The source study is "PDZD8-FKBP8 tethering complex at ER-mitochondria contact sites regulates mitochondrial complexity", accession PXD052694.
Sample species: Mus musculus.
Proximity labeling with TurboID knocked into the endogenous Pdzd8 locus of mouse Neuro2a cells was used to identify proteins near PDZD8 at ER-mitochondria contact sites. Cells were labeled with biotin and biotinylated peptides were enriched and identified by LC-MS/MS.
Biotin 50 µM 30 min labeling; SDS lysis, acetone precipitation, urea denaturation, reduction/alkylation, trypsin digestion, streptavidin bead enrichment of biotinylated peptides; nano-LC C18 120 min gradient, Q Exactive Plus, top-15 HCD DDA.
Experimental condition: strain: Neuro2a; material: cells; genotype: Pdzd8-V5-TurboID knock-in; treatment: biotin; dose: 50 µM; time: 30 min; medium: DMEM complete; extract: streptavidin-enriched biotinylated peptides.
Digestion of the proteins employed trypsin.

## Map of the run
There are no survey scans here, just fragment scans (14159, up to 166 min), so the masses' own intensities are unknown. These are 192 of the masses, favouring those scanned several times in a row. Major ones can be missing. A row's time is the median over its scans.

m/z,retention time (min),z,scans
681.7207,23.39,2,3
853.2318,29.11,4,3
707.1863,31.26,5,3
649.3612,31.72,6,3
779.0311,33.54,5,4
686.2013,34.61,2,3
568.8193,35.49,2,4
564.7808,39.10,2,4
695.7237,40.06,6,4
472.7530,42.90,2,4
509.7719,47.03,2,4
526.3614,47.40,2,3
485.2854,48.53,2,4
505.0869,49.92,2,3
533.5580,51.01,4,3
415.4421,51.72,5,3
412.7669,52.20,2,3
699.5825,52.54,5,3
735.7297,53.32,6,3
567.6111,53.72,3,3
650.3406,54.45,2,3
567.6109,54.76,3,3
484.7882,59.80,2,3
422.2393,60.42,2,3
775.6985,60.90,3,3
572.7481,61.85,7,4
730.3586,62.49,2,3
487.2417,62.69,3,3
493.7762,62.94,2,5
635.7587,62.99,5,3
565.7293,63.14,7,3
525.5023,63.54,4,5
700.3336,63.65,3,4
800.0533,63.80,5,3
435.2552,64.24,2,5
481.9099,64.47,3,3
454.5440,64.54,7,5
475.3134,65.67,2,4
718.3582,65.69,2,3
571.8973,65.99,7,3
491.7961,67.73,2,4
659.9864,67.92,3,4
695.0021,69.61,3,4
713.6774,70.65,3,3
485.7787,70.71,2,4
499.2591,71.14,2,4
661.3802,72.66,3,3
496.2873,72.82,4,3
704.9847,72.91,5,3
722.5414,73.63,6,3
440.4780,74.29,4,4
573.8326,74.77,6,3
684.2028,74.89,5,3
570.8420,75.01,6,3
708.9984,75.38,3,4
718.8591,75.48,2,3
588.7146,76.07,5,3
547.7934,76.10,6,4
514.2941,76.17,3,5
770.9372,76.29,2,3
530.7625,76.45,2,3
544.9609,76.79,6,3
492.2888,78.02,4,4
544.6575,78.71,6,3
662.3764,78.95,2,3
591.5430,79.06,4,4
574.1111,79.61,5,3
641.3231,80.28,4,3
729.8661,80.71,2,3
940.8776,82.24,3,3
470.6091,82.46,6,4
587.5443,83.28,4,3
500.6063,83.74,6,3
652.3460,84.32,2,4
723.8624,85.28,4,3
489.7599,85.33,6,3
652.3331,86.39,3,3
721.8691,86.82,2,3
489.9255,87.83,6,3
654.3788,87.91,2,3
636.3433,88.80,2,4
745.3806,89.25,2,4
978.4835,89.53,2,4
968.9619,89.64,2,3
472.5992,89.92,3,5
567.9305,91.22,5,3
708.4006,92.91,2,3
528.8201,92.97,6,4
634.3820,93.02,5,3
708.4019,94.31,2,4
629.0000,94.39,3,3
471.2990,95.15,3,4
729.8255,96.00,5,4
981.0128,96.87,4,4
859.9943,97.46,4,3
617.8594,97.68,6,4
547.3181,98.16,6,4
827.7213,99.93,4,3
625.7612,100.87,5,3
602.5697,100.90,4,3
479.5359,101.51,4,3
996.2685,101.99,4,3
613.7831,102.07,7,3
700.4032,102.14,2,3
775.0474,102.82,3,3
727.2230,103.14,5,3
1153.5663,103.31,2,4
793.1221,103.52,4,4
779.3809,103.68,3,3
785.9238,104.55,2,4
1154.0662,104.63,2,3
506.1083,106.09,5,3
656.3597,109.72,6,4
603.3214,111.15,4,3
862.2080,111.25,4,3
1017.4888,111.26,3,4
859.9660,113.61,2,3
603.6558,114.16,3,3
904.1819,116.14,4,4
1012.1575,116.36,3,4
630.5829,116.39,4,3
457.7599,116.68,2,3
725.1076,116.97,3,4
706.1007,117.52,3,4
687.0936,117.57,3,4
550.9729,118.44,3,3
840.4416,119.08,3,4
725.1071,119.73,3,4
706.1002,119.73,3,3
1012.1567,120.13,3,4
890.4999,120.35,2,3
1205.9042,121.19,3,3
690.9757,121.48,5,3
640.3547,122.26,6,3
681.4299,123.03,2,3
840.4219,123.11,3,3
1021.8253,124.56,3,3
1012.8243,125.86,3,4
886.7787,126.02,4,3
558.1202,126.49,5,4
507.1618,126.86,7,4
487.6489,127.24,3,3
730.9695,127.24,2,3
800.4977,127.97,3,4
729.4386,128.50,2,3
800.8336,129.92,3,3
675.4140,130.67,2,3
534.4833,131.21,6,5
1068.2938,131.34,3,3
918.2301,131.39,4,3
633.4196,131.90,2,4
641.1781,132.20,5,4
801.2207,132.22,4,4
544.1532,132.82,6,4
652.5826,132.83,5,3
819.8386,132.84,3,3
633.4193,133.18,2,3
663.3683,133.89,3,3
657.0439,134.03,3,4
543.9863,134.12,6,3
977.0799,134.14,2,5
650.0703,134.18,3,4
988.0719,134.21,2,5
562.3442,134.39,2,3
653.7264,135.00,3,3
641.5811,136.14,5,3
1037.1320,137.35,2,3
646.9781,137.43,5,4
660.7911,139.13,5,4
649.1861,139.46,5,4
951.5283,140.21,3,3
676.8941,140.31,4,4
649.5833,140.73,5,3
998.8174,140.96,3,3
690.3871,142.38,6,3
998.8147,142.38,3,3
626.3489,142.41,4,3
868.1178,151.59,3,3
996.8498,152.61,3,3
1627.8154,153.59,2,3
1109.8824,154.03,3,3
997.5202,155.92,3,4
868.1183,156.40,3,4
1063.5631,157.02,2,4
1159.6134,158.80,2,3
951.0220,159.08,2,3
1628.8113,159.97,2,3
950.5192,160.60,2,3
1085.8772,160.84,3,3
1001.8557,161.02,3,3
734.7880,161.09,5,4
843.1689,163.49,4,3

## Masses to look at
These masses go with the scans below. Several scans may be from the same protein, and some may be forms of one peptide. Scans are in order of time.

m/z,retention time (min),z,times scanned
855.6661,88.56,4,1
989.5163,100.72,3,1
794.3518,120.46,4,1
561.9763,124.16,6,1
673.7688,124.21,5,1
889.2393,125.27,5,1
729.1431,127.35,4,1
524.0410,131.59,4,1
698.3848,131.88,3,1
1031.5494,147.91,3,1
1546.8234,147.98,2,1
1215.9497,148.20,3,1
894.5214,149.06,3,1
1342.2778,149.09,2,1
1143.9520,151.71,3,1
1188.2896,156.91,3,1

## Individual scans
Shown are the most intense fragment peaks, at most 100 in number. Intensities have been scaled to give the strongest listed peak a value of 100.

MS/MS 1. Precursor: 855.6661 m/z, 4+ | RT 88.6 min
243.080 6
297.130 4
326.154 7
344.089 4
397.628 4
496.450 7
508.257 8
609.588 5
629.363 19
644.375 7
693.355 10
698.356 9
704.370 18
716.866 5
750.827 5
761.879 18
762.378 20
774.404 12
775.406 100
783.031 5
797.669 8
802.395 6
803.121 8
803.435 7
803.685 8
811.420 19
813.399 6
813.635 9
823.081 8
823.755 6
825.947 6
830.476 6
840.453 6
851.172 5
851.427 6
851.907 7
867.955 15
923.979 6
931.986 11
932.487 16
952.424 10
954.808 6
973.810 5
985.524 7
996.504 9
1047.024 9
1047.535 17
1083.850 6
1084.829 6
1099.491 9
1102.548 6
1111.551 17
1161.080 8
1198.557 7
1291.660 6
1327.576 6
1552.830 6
What it could be:
1. GIDSEGHAANFVETEQIVHYSGNRASFVQTR (90%)
Protein: Phosphatidylinositol-3-phosphatase SAC1 (Sacm1l, Q9EP69)
Assigned peaks: y12++ at 693.355; y13++ at 761.879; y13+++ at 508.257; y14++ at 811.420; y15++ at 867.955; y16++ at 931.986; y17++ at 996.504; y18++ at 1047.024; y18+++ at 698.356; y19++ at 1111.551; y20++ at 1161.080; y20+++ at 774.404; y22++ at 1291.660; y29+++ at 1083.850; b10 at 952.424; b11 at 1099.491; b12 at 1198.557; b13 at 1327.576; y14-H2O++ at 802.395; y19-H2O++ at 1102.548; p-H2O++++ at 851.172; y13++ M+1 at 762.378; p-H2O++++ M+1 at 851.427; y16++ M+1 at 932.487; y18++ M+1 at 1047.535

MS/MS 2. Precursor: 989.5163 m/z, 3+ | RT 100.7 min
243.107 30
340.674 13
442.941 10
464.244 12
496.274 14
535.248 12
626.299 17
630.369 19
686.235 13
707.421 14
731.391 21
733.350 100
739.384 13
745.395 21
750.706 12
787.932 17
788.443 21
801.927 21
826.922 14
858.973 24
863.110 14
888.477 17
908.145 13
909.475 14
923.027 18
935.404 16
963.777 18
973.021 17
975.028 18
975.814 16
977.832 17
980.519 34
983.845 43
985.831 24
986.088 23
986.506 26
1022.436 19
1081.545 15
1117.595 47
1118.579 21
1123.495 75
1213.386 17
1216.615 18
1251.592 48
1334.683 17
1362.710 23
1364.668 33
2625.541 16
What it could be:
1. NQC[Carbamidomethyl]EGIKKYVVGLIIKTSSDPTC[Carbamidomethyl]VEK (90%)
Protein: Exportin-1 (Xpo1, Q6P5F9)
Assigned peaks: y4 at 535.248; y6 at 733.350; y8 at 935.404; y9 at 1022.436; y10 at 1123.495; y11 at 1251.592; y11++ at 626.299; y12 at 1364.668; y13++ at 739.384; y24++ at 1362.710; b2 at 243.107; b13++ at 745.395; b14++ at 801.927; b20++ at 1117.595; p-NH3+++ at 983.845

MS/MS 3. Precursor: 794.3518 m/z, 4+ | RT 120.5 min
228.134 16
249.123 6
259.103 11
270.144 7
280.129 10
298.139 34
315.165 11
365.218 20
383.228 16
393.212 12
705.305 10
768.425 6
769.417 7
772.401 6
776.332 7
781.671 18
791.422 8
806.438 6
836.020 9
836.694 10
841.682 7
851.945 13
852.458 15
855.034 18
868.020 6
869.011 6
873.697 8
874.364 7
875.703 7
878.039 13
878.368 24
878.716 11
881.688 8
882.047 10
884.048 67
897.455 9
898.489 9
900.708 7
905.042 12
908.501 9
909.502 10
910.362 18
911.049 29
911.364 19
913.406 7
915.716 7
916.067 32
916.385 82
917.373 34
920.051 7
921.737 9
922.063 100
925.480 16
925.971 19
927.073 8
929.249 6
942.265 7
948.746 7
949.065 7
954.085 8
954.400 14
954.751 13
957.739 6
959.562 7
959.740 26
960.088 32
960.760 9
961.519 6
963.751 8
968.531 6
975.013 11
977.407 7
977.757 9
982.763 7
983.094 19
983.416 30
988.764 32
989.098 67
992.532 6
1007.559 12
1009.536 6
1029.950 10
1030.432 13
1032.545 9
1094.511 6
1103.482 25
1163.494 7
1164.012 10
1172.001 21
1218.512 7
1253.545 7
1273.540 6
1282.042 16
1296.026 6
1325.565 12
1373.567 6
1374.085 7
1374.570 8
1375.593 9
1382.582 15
What it could be: unassigned

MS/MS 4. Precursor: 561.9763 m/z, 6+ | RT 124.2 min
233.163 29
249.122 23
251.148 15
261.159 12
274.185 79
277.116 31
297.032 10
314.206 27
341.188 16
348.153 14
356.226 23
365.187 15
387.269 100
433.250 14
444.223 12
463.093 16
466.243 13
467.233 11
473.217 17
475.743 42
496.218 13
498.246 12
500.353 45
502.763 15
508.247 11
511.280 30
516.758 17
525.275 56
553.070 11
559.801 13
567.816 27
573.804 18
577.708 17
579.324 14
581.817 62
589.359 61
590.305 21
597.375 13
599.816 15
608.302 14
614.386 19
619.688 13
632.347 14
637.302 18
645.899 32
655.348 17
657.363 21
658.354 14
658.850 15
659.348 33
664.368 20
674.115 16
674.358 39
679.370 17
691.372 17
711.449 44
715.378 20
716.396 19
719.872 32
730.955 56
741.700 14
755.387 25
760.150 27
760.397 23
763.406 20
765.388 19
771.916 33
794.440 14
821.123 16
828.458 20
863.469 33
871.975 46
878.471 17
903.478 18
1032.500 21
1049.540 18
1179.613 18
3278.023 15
What it could be:
1. VQHSNAKNAVLFEAISLIIHHDSEPNLLVR at M+2 (99%)
Protein: AP-2 complex subunit alpha-2 (Ap2a2, P17427)
Assigned peaks: y2 at 274.185; y3 at 387.269; y4 at 500.353; y5 at 614.386; y6 at 711.449; y6++ at 356.226; y10 at 1179.613; y10++ at 590.305; y12++ at 715.378; y13++ at 771.916; y14++ at 828.458; y15++ at 871.975; b3 at 365.187; b6 at 637.302; b7 at 765.388; b9++ at 475.743; b10 at 1049.540; b10++ at 525.275; b11++ at 581.817; b12++ at 655.348; b13++ at 719.872; b14++ at 755.387; y5-NH3 at 597.375; y13-NH3++ at 763.406; y15-NH3++ at 863.469; b9-NH3++ at 467.233; b10-NH3 at 1032.500; b10-NH3++ at 516.758; b17-NH3++ at 903.478; int. LF-CO at 233.163; int. FE-CO at 249.122; int. IH at 251.148; int. LF at 261.159; int. FE at 277.116; int. ISL at 314.206; int. FEA at 348.153

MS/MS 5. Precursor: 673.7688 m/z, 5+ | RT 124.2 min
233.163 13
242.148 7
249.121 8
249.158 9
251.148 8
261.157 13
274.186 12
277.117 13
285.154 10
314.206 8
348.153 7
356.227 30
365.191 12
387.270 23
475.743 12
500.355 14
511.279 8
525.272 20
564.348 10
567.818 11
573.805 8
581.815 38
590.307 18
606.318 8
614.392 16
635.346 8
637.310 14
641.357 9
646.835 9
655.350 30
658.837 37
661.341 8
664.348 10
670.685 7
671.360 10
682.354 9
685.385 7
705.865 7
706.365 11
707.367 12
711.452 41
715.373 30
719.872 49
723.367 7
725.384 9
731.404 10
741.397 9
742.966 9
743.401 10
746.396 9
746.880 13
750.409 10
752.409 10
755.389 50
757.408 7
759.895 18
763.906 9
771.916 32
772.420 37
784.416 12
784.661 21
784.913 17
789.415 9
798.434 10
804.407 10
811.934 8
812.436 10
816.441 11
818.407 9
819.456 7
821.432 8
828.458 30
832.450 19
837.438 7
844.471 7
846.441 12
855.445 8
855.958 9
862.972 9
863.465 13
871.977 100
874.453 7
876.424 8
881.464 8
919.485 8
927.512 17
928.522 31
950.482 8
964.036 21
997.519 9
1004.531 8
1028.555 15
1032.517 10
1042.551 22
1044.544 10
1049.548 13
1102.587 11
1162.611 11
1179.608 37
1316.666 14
What it could be:
1. VQHSNAKNAVLFEAISLIIHHDSEPNLLVR (99%)
Protein: AP-2 complex subunit alpha-2 (Ap2a2, P17427)
Assigned peaks: y2 at 274.186; y3 at 387.270; y4 at 500.355; y5 at 614.392; y6 at 711.452; y6++ at 356.227; y8 at 927.512; y9 at 1042.551; y10 at 1179.608; y10++ at 590.307; y11 at 1316.666; y11++ at 658.837; y12++ at 715.373; y13++ at 771.916; y14++ at 828.458; y15++ at 871.977; y16++ at 928.522; y17++ at 964.036; y18++ at 1028.555; b3 at 365.191; b6 at 637.310; b9 at 950.482; b9++ at 475.743; b10 at 1049.548; b10++ at 525.272; b11 at 1162.611; b11++ at 581.815; b12++ at 655.350; b13++ at 719.872; b14++ at 755.389; b15++ at 811.934; b16++ at 855.445; y12-H2O++ at 706.365; y14-H2O++ at 819.456; y15-H2O++ at 862.972; y15-NH3++ at 863.465; b10-NH3 at 1032.517; b12-NH3++ at 646.835; b14-H2O++ at 746.396; b14-NH3++ at 746.880; b16-H2O++ at 846.441; int. LF-CO at 233.163; int. FE-CO at 249.121; int. IH at 251.148; int. LF at 261.157; int. FE at 277.117; int. NAV at 285.154; int. ISL at 314.206; int. FEA at 348.153; y13++ M+1 at 772.420; b15++ M+1 at 812.436

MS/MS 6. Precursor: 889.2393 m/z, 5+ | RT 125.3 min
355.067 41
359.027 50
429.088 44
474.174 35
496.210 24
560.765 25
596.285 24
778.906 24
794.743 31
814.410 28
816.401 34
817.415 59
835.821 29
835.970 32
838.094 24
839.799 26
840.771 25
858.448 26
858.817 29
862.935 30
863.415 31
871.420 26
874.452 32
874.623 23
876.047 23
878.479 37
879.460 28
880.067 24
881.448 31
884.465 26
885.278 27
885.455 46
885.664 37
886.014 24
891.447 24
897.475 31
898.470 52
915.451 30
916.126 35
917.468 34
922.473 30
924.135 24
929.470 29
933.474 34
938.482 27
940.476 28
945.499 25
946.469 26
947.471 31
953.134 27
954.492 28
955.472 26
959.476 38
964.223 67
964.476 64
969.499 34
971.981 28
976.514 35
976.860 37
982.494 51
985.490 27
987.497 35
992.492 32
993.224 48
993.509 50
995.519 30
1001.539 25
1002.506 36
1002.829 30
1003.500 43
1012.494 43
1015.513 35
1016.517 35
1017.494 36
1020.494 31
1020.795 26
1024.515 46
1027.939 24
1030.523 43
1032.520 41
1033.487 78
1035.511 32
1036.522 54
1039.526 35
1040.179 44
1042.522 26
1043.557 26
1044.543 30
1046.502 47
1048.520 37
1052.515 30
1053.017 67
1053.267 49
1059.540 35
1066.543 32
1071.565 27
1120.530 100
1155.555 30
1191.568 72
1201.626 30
What it could be:
1. AC[Carbamidomethyl]NQLGQFLQHRETNLRYLALESMC[Carbamidomethyl]TLASSEFSHEAVK at M+3 (55%)
2. something unlisted (45%)
Protein: AP-2 complex subunit alpha-2 (Ap2a2, P17427) (or a close relative), if the peptide is right
Assigned peaks: y7 at 817.415; y8 at 946.469; y9 at 1033.487; y10 at 1120.530; y10++ at 560.765; y11 at 1191.568; y11++ at 596.285; y23+++ at 881.448; y25+++ at 953.134; b4 at 474.174; b16-NH3++ at 947.471

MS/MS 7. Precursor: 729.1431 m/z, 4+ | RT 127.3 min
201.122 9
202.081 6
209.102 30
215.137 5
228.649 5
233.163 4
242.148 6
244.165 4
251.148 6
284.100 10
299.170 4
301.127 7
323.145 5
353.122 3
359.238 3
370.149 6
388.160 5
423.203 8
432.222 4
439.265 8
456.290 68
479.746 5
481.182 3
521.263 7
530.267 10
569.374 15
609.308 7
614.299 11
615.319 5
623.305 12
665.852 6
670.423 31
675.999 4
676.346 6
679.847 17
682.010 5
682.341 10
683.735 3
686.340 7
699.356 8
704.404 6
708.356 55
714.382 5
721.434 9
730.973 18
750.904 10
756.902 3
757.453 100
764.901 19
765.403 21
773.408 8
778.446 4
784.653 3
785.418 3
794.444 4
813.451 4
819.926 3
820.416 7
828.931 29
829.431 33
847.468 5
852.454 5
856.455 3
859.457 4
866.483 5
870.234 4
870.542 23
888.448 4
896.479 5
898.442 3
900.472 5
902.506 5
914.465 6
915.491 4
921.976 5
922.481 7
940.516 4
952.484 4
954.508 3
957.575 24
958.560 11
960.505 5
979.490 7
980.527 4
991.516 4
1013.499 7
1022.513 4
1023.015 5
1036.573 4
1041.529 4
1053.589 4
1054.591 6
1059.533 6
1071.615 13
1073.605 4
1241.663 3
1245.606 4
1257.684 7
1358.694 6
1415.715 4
What it could be:
1. AHNGSLQHLTWLGLQWNSLSTLPAIR (99%)
Protein: E3 SUMO-protein ligase RanBP2 (Ranbp2, Q9ERU9)
Assigned peaks: y3 at 359.238; y4 at 456.290; y4++ at 228.649; y5 at 569.374; y6 at 670.423; y7 at 757.453; y8 at 870.542; y9 at 957.575; y10 at 1071.615; y11 at 1257.684; y14++ at 778.446; b2 at 209.102; b3 at 323.145; b8++ at 423.203; b9++ at 479.746; b10 at 1059.533; b10++ at 530.267; b11 at 1245.606; b11++ at 623.305; b12 at 1358.694; b12++ at 679.847; b13 at 1415.715; b14++ at 764.901; b15++ at 828.931; b16++ at 921.976; b18++ at 1022.513; b18+++ at 682.010; b23+++ at 852.454; y4-NH3 at 439.265; y10-H2O at 1053.589; y10-NH3 at 1054.591; b10-H2O at 1041.529; b10-H2O++ at 521.263; b11-H2O++ at 614.299; b13-H2O++ at 699.356; b15-H2O++ at 819.926; b15-NH3++ at 820.416; b18-H2O++ at 1013.499; int. SL at 201.122; int. NS at 202.081; int. LT at 215.137; int. LQ at 242.148; int. HL at 251.148; int. GLQ at 299.170; int. WN at 301.127; int. WNS-H2O at 370.149; int. WNS at 388.160; b18+++ M+1 at 682.341; b14++ M+1 at 765.403; b15++ M+1 at 829.431; b16++ M+1 at 922.481; b18++ M+1 at 1023.015

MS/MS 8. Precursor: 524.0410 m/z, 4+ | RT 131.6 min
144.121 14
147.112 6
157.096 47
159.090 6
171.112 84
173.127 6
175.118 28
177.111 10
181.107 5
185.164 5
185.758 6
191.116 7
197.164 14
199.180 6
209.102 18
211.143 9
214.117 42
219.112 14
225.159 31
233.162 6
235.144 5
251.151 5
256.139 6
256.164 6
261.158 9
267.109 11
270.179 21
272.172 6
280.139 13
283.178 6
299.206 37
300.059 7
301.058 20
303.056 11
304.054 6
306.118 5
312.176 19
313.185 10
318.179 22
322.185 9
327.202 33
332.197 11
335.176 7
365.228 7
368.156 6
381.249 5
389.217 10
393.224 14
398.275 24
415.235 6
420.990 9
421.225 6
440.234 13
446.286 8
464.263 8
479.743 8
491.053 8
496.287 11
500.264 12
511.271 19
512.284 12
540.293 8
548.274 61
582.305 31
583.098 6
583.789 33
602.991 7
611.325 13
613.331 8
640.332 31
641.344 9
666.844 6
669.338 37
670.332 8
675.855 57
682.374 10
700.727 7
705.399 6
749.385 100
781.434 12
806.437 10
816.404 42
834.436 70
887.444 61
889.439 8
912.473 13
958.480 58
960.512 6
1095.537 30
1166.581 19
What it could be:
1. GLVGVGLFALAHAAFSAAQHR (99%)
Protein: ER membrane protein complex subunit 5 (Mmgt1, Q8K273)
Assigned peaks: y1 at 175.118; y2 at 312.176; y3 at 440.234; y4 at 511.271; y4++ at 256.139; y5 at 582.305; y6 at 669.338; y6++ at 335.176; y7 at 816.404; y8 at 887.444; y9 at 958.480; y9++ at 479.743; y10 at 1095.537; y10++ at 548.274; y11 at 1166.581; y11++ at 583.789; y12++ at 640.332; y13++ at 675.855; y14++ at 749.385; y16++ at 834.436; y18++ at 912.473; b2 at 171.112; b3 at 270.179; b4 at 327.202; y13-H2O++ at 666.844; a4 at 299.206; int. VG at 157.096; int. AH-CO at 181.107; int. FA-CO at 191.116; int. AH at 209.102; int. GVG at 214.117; int. FA at 219.112; int. LF-CO at 233.162; int. VGV at 256.164; int. LF at 261.158; int. AHA at 280.139; int. VGVG at 313.185; int. GLF at 318.179; int. LAH at 322.185; int. LFA at 332.197; int. GLFA at 389.217; int. ALAH at 393.224

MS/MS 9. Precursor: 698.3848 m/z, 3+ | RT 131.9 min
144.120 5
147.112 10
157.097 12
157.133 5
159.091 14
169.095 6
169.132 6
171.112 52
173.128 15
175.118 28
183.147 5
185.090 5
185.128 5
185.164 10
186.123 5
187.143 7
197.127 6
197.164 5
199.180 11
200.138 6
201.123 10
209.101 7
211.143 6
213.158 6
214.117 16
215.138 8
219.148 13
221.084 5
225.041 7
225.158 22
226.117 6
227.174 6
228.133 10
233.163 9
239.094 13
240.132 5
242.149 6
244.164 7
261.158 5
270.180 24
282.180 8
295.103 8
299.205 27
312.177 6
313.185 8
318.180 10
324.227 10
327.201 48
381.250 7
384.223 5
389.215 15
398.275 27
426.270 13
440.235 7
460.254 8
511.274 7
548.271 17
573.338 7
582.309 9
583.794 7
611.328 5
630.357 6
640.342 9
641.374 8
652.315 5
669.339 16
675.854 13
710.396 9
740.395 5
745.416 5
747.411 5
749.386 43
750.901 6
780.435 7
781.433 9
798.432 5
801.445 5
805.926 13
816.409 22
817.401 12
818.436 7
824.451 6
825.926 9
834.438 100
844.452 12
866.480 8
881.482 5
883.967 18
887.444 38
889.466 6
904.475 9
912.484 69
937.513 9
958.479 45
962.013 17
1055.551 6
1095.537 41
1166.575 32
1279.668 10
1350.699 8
The same neutral mass as scan 8, in a different charge state and at about the same time. Shared peaks include that scan's y10, y10++, y11, y11++, y13++, y14++, y16++ and y18++.
What it could be:
1. GLVGVGLFALAHAAFSAAQHR (99%)
Protein: ER membrane protein complex subunit 5 (Mmgt1, Q8K273)
Assigned peaks: y1 at 175.118; y2 at 312.177; y3 at 440.235; y4 at 511.274; y5 at 582.309; y6 at 669.339; y7 at 816.409; y8 at 887.444; y9 at 958.479; y10 at 1095.537; y10++ at 548.271; y11 at 1166.575; y11++ at 583.794; y12 at 1279.668; y13 at 1350.699; y13++ at 675.854; y14++ at 749.386; y15++ at 805.926; y16++ at 834.438; y17++ at 883.967; y18++ at 912.484; y19++ at 962.013; b2 at 171.112; b3 at 270.180; b4 at 327.201; b5 at 426.270; y6-NH3 at 652.315; y16-NH3++ at 825.926; b14-H2O++ at 630.357; b16-H2O++ at 747.411; a4 at 299.205; a5 at 398.275; int. VG at 157.097; int. AL-CO at 157.133; int. AL at 185.128; int. LV-CO at 185.164; int. AH at 209.101; int. LV at 213.158; int. GVG at 214.117; int. LF-CO at 233.163; int. LF at 261.158; int. VGVG at 313.185; int. GLF at 318.180; int. GLFA at 389.215

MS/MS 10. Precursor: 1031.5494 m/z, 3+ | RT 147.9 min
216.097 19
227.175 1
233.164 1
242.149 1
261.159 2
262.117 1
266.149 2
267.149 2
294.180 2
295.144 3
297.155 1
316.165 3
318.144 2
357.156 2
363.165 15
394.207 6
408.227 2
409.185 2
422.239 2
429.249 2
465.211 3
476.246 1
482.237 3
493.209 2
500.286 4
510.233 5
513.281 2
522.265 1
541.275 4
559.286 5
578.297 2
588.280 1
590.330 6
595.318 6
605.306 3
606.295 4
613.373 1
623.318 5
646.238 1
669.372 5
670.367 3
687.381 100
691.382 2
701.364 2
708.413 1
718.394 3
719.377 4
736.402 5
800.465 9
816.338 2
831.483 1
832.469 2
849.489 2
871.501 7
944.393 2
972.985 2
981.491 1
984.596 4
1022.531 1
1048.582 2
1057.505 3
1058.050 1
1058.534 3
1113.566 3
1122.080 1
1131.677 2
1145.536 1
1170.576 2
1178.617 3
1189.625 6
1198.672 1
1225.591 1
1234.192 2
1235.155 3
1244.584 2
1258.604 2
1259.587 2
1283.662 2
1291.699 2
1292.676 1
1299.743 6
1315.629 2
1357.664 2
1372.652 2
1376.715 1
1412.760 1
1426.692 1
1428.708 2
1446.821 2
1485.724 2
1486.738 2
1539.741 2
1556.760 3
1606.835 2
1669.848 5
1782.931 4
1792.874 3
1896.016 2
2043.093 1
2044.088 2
What it could be:
1. TNFFLLLQAVNSHC[Carbamidomethyl]FPAFLAIPPAQFK at M+1 (99%)
Protein: Exportin-1 (Xpo1, Q6P5F9)
Assigned peaks: y2 at 294.180; y3 at 422.239; y5 at 590.330; y6 at 687.381; y7 at 800.465; y8 at 871.501; y9 at 984.596; y12 at 1299.743; y13 at 1446.821; y14 at 1606.835; y17++ at 972.985; y18++ at 1022.531; y19++ at 1058.050; y20++ at 1122.080; y21++ at 1178.617; y22++ at 1235.155; y23++ at 1291.699; b2 at 216.097; b3 at 363.165; b4 at 510.233; b5 at 623.318; b6 at 736.402; b7 at 849.489; b9 at 1048.582; b15 at 1792.874; y4-NH3 at 476.246; y20-NH3++ at 1113.566; b4-NH3 at 493.209; b5-H2O at 605.306; b5-NH3 at 606.295; b6-H2O at 718.394; b6-NH3 at 719.377; b7-H2O at 831.483; b7-NH3 at 832.469; a4 at 482.237; int. LL at 227.175; int. FL-CO at 233.164; int. LQ at 242.149; int. FL at 261.159; int. NF at 262.117; int. PPA at 266.149; int. FF-CO at 267.149; int. FF at 295.144; int. PAQ at 297.155; int. FPA at 316.165; int. PPAQ at 394.207; int. FFL at 408.227; int. NFF at 409.185; int. PAFL at 429.249; int. PAFLA at 500.286; int. PPAQF at 541.275; int. PAFLAI at 613.373

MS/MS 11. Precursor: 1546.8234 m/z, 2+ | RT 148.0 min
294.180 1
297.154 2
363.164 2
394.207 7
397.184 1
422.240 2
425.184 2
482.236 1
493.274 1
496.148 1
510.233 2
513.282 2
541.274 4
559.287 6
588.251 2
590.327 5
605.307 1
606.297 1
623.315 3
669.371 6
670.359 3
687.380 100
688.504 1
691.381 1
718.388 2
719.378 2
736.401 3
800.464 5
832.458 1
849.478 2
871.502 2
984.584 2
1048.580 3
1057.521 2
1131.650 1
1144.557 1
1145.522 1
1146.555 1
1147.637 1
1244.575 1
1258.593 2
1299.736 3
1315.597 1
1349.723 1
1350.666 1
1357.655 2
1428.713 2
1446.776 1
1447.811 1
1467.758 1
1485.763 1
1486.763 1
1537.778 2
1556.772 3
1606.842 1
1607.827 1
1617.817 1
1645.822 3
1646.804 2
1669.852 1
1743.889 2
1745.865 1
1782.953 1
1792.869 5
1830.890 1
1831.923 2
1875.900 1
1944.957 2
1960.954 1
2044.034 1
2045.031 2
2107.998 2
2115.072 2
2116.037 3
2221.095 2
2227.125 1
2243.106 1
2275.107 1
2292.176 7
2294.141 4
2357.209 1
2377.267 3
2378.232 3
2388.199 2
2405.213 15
What it could be:
1. TNFFLLLQAVNSHC[Carbamidomethyl]FPAFLAIPPAQFK at M+1 (99%)
Protein: Exportin-1 (Xpo1, Q6P5F9)
Assigned peaks: y2 at 294.180; y3 at 422.240; y4 at 493.274; y5 at 590.327; y6 at 687.380; y7 at 800.464; y8 at 871.502; y9 at 984.584; y10 at 1131.650; y12 at 1299.736; y14 at 1606.842; y15 at 1743.889; y17 at 1944.957; y18 at 2044.034; y19 at 2115.072; y20 at 2243.106; b3 at 363.164; b4 at 510.233; b5 at 623.315; b6 at 736.401; b7 at 849.478; b9 at 1048.580; b10 at 1147.637; b13 at 1485.763; b14 at 1645.822; b15 at 1792.869; b17 at 1960.954; b18 at 2107.998; b19 at 2221.095; b20 at 2292.176; b21 at 2405.213; y6-NH3 at 670.359; y26-H2O++ at 1486.763; b5-H2O at 605.307; b5-NH3 at 606.297; b6-H2O at 718.388; b6-NH3 at 719.378; b7-NH3 at 832.458; b13-H2O at 1467.758; b20-NH3 at 2275.107; b21-NH3 at 2388.199; a4 at 482.236; a14 at 1617.817; p-NH3++ at 1537.778; int. PAQ at 297.154; int. PPAQ at 394.207; int. PPAQF at 541.274; y18 M+1 at 2045.031

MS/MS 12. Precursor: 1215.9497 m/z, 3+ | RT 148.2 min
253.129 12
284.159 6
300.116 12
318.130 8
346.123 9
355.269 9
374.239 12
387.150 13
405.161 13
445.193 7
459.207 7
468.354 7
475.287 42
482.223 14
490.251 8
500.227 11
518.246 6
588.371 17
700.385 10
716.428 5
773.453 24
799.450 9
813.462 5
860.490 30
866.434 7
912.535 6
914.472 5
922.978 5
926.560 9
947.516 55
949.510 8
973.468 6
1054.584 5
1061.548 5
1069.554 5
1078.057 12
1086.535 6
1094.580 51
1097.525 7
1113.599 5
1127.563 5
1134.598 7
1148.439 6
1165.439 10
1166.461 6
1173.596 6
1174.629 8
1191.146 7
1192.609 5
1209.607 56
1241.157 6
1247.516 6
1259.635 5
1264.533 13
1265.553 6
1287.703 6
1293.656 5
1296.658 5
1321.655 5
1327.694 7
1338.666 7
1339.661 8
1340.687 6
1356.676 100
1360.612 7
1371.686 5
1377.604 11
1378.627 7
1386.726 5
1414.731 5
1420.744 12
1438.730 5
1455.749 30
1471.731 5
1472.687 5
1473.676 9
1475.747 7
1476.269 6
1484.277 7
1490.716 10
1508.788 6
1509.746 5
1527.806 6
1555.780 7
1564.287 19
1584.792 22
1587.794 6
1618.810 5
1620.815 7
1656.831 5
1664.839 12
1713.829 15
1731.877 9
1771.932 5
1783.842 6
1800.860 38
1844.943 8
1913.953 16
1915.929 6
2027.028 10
What it could be:
1. TSESLC[Carbamidomethyl]QNNMVILKLLSEEVFDFSSGQITQVK at M+1 (99%)
Protein: Exportin-1 (Xpo1, Q6P5F9)
Assigned peaks: y3 at 374.239; y4 at 475.287; y5 at 588.371; y6 at 716.428; y7 at 773.453; y8 at 860.490; y9 at 947.516; y10 at 1094.580; y11 at 1209.607; y12 at 1356.676; y13 at 1455.749; y14 at 1584.792; y15 at 1713.829; y16 at 1800.860; y17 at 1913.953; y18 at 2027.028; y19++ at 1078.057; y20++ at 1134.598; y21++ at 1191.146; y26++ at 1484.277; y27++ at 1564.287; y28++ at 1620.815; b3 at 318.130; b4 at 405.161; b5 at 518.246; b10 at 1165.439; b11 at 1264.533; b12 at 1377.604; b13 at 1490.716; b14 at 1618.810; b15 at 1731.877; b15++ at 866.434; b16 at 1844.943; b16++ at 922.978; y12-H2O at 1338.666; y12-NH3 at 1339.661; y13-NH3 at 1438.730; y16-NH3 at 1783.842; y19-NH3++ at 1069.554; y26-NH3++ at 1475.747; y27-NH3++ at 1555.780; b3-H2O at 300.116; b4-H2O at 387.150; b5-H2O at 500.227; b10-NH3 at 1148.439; b11-NH3 at 1247.516; b13-H2O at 1472.687; b13-NH3 at 1473.676; b16-NH3++ at 914.472; b19-H2O++ at 1086.535; a5 at 490.251; int. SEE at 346.123; int. ILK at 355.269; int. SEEV at 445.193; int. LSEE at 459.207; int. ILKL at 468.354

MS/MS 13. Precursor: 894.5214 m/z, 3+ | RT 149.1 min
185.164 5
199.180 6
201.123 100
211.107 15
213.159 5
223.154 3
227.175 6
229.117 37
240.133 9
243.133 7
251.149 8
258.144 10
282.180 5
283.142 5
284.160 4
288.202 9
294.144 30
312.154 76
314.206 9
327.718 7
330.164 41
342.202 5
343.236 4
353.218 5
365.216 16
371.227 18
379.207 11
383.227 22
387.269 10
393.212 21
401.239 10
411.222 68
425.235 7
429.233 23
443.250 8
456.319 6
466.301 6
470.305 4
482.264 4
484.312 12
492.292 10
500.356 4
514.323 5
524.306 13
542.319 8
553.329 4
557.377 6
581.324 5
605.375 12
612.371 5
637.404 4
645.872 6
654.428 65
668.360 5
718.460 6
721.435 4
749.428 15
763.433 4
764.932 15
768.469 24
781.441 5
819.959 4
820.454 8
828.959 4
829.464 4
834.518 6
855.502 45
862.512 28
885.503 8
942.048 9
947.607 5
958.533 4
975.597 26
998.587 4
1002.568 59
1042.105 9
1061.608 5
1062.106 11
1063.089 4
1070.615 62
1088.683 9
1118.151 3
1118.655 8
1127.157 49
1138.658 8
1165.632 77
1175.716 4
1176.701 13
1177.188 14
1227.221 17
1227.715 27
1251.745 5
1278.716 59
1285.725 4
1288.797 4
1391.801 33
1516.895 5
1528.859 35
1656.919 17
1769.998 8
What it could be:
1. EVTVLGSLLLQHLLYFSNPGLVLR (99%)
Protein: Nucleolar protein 9 (Nop9, Q8BMC4)
Assigned peaks: y2 at 288.202; y3 at 387.269; y4 at 500.356; y5 at 557.377; y6 at 654.428; y6++ at 327.718; y7 at 768.469; y8 at 855.502; y9 at 1002.568; y10 at 1165.632; y11 at 1278.716; y12 at 1391.801; y13 at 1528.859; y13++ at 764.932; y14 at 1656.919; y14++ at 828.959; y15 at 1769.998; y15++ at 885.503; y16++ at 942.048; y17++ at 998.587; y18++ at 1042.105; y19++ at 1070.615; y20++ at 1127.157; y22++ at 1227.221; b2 at 229.117; b3 at 330.164; b4 at 429.233; b5 at 542.319; b12++ at 645.872; b14 at 1516.895; b19++ at 1063.089; y6-NH3 at 637.404; y14-H2O++ at 819.959; y14-NH3++ at 820.454; y19-H2O++ at 1061.608; y19-NH3++ at 1062.106; y20-H2O++ at 1118.151; b2-H2O at 211.107; b3-H2O at 312.154; b4-H2O at 411.222; b5-H2O at 524.306; b6-H2O at 581.324; b7-H2O at 668.360; b8-H2O at 781.441; a2 at 201.123; a4 at 401.239; a5 at 514.323; int. VL-CO at 185.164; int. LL-CO at 199.180; int. VL at 213.159; int. HL-CO at 223.154; int. LL at 227.175; int. LGS-H2O at 240.133; int. HL at 251.149; int. LGS at 258.144; int. TVL at 314.206; int. TVLG at 371.227; int. LQH at 379.207; int. LLQH at 492.292; y14++ M+1 at 829.464; y20-H2O++ M+1 at 1118.655; y22++ M+1 at 1227.715

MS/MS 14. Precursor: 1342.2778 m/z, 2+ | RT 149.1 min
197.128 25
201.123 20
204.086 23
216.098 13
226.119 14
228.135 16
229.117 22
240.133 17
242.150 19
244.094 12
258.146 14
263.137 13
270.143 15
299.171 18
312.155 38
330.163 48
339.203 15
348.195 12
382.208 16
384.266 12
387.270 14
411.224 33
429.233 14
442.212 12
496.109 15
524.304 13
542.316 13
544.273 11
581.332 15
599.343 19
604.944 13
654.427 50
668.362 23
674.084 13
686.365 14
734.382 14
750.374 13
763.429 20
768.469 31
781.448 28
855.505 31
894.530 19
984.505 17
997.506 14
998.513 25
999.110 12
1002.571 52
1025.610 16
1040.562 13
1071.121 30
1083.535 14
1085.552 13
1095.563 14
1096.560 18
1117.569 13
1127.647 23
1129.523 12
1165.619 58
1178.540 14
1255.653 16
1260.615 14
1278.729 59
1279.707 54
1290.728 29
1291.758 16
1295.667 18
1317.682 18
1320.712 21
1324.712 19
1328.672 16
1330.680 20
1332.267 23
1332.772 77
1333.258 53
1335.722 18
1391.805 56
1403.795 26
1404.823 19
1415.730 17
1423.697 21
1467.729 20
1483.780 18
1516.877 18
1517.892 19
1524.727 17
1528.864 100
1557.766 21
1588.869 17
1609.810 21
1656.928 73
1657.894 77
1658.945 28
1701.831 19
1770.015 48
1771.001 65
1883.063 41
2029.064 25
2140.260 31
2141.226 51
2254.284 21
What it could be:
1. EVTVLGSLLLQ[Deamidated]HLLYFSNPGLVLR at M+1 (90%)
Protein: Nucleolar protein 9 (Nop9, Q8BMC4)
Assigned peaks: y3 at 387.270; y6 at 654.427; y7 at 768.469; y8 at 855.505; y9 at 1002.571; y10 at 1165.619; y11 at 1278.729; y12 at 1391.805; y13 at 1528.864; y14 at 1657.894; y15 at 1771.001; y19 at 2141.226; y19++ at 1071.121; y20 at 2254.284; y20++ at 1127.647; b2 at 229.117; b3 at 330.163; b4 at 429.233; b5 at 542.316; b6 at 599.343; b7 at 686.365; b10 at 1025.610; b13 at 1404.823; b14 at 1517.892; b18 at 2029.064; b3-H2O at 312.155; b4-H2O at 411.224; b5-H2O at 524.304; b6-H2O at 581.332; b7-H2O at 668.362; b8-H2O at 781.448; b9-H2O at 894.530; a2 at 201.123; p-H2O++ at 1332.772; p-NH3++ at 1333.258; int. LGS-H2O at 240.133; int. LGS at 258.146; int. NPGL at 382.208

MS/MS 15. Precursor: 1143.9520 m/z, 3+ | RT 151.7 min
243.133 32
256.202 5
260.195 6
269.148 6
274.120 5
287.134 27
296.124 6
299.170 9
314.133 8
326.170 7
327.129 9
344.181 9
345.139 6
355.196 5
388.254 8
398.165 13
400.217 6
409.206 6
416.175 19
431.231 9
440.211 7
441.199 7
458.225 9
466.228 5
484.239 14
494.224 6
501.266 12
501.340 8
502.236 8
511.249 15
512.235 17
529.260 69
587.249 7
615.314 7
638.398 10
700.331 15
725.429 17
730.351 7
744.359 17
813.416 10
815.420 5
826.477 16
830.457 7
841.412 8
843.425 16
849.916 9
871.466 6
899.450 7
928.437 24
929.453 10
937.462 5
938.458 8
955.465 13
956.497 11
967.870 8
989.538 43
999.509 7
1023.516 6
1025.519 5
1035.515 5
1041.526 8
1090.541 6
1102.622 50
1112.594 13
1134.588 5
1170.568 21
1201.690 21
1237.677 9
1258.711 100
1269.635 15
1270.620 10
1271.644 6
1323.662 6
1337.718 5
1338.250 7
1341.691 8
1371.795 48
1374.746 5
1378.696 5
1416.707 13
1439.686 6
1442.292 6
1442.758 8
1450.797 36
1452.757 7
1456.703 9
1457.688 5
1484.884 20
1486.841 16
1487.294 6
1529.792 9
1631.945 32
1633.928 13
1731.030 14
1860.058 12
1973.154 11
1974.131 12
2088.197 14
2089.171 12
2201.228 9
What it could be:
1. LETNAPESIC[Carbamidomethyl]ILDLEVFLLGVIYTSHLQLK at M+1 (99%)
Protein: E3 SUMO-protein ligase RanBP2 (Ranbp2, Q9ERU9)
Assigned peaks: y2 at 260.195; y3 at 388.254; y4 at 501.340; y5 at 638.398; y6 at 725.429; y7 at 826.477; y8 at 989.538; y9 at 1102.622; y10 at 1201.690; y11 at 1258.711; y12 at 1371.795; y13 at 1484.884; y14 at 1631.945; y15 at 1731.030; y16 at 1860.058; y17 at 1973.154; y21++ at 1237.677; y25++ at 1450.797; b2 at 243.133; b3 at 344.181; b4 at 458.225; b5 at 529.260; b9 at 955.465; b13 at 1456.703; y25-NH3++ at 1442.292; b3-H2O at 326.170; b4-H2O at 440.211; b4-NH3 at 441.199; b5-H2O at 511.249; b5-NH3 at 512.235; b9-H2O at 937.462; b12-H2O at 1323.662; a5 at 501.266; int. IC[Carbamidomethyl] at 274.120; int. TNA at 287.134; int. PES-H2O at 296.124; int. PES at 314.133; int. ETN-H2O at 327.129; int. ETN at 345.139; int. ETNA at 416.175; int. PESIC[Carbamidomethyl] at 587.249; int. PESIC[Carbamidomethyl]I at 700.331; b9-H2O M+1 at 938.458

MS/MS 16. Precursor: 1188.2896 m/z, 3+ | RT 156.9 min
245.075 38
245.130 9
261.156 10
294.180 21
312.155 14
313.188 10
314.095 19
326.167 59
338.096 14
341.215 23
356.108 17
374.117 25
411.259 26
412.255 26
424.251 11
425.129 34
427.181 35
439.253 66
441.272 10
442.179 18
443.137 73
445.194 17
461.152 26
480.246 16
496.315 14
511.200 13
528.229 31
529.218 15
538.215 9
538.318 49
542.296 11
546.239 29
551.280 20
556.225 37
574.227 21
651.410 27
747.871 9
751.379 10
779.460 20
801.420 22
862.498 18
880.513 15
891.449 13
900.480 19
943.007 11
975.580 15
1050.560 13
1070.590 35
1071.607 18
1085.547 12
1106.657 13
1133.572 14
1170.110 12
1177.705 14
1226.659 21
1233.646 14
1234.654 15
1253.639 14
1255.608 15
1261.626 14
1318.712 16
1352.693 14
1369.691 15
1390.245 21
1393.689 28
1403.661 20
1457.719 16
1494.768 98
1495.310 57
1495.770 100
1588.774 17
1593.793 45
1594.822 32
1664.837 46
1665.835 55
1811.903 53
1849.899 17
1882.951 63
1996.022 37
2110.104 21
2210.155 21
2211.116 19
What it could be:
1. EDESLPIDIVLQ[Deamidated]TLLAFAVTC[Carbamidomethyl]YGIVHIAGEFK (90%)
Protein: ER membrane protein complex subunit 5 (Mmgt1, Q8K273)
Assigned peaks: y2 at 294.180; y4 at 480.246; y5 at 551.280; y7 at 801.420; y8 at 900.480; y10 at 1070.590; y11 at 1233.646; y12 at 1393.689; y13 at 1494.768; y13++ at 747.871; y14 at 1593.793; y15 at 1664.837; y16 at 1811.903; y17 at 1882.951; y18 at 1996.022; y20 at 2210.155; y21++ at 1170.110; y22++ at 1226.659; y25++ at 1390.245; y27++ at 1495.310; b2 at 245.075; b3 at 374.117; b4 at 461.152; b5 at 574.227; b3-H2O at 356.108; b4-H2O at 443.137; b5-H2O at 556.225; a5 at 546.239; int. PID at 326.167; int. SLPI at 411.259; int. LPID at 439.253; int. IDIV at 441.272; int. DESL at 445.194; int. PIDIV at 538.318; y11 M+1 at 1234.654; y13 M+1 at 1495.770; y15 M+1 at 1665.835

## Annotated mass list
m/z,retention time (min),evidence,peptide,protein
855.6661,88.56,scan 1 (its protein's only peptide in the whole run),GIDSEGHAANFVETEQIVHYSGNRASFVQTR,Sacm1l (rests on one peptide)
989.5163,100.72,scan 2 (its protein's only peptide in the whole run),NQC[Carbamidomethyl]EGIKKYVVGLIIKTSSDPTC[Carbamidomethyl]VEK,Xpo1 (rests on one peptide)
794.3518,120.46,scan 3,no label,-
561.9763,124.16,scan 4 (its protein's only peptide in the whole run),VQHSNAKNAVLFEAISLIIHHDSEPNLLVR at M+2,Ap2a2 (rests on one peptide)
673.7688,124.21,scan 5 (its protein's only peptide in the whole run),VQHSNAKNAVLFEAISLIIHHDSEPNLLVR,Ap2a2 (rests on one peptide)
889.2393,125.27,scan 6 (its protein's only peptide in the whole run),AC[Carbamidomethyl]NQLGQFLQHRETNLRYLALESMC[Carbamidomethyl]TLASSEFSHEAVK at M+3 (uncertain),"Ap2a2 (or a close relative), if the peptide is right (rests on one peptide)"
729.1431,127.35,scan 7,AHNGSLQHLTWLGLQWNSLSTLPAIR,Ranbp2
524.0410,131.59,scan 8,GLVGVGLFALAHAAFSAAQHR,Mmgt1
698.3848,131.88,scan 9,GLVGVGLFALAHAAFSAAQHR,Mmgt1
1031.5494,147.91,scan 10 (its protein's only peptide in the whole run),TNFFLLLQAVNSHC[Carbamidomethyl]FPAFLAIPPAQFK at M+1,Xpo1 (rests on one peptide)
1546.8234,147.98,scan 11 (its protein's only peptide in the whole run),TNFFLLLQAVNSHC[Carbamidomethyl]FPAFLAIPPAQFK at M+1,Xpo1 (rests on one peptide)
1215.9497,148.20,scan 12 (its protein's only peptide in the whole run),TSESLC[Carbamidomethyl]QNNMVILKLLSEEVFDFSSGQITQVK at M+1,Xpo1 (rests on one peptide)
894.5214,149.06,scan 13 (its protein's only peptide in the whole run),EVTVLGSLLLQHLLYFSNPGLVLR,Nop9 (rests on one peptide)
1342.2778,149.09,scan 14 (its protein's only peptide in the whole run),EVTVLGSLLLQ[Deamidated]HLLYFSNPGLVLR at M+1,Nop9 (rests on one peptide)
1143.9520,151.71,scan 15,LETNAPESIC[Carbamidomethyl]ILDLEVFLLGVIYTSHLQLK at M+1,Ranbp2
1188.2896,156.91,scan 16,EDESLPIDIVLQ[Deamidated]TLLAFAVTC[Carbamidomethyl]YGIVHIAGEFK,Mmgt1

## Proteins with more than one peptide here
- Scans 2, 10, 11 and 12: 3 peptides of Exportin-1 (Xpo1, Q6P5F9). These scans cover residues 97-122, 159-190 and 846-872 of its 1071 residues.
- Scans 7 and 15: 2 peptides of E3 SUMO-protein ligase RanBP2 (Ranbp2, Q9ERU9). These scans cover residues 429-454 and 471-500 of its 3053 residues.
- Scans 8, 9 and 16: 2 peptides of ER membrane protein complex subunit 5 (Mmgt1, Q8K273). These scans cover residues 8-28 and 37-68 of its 131 residues.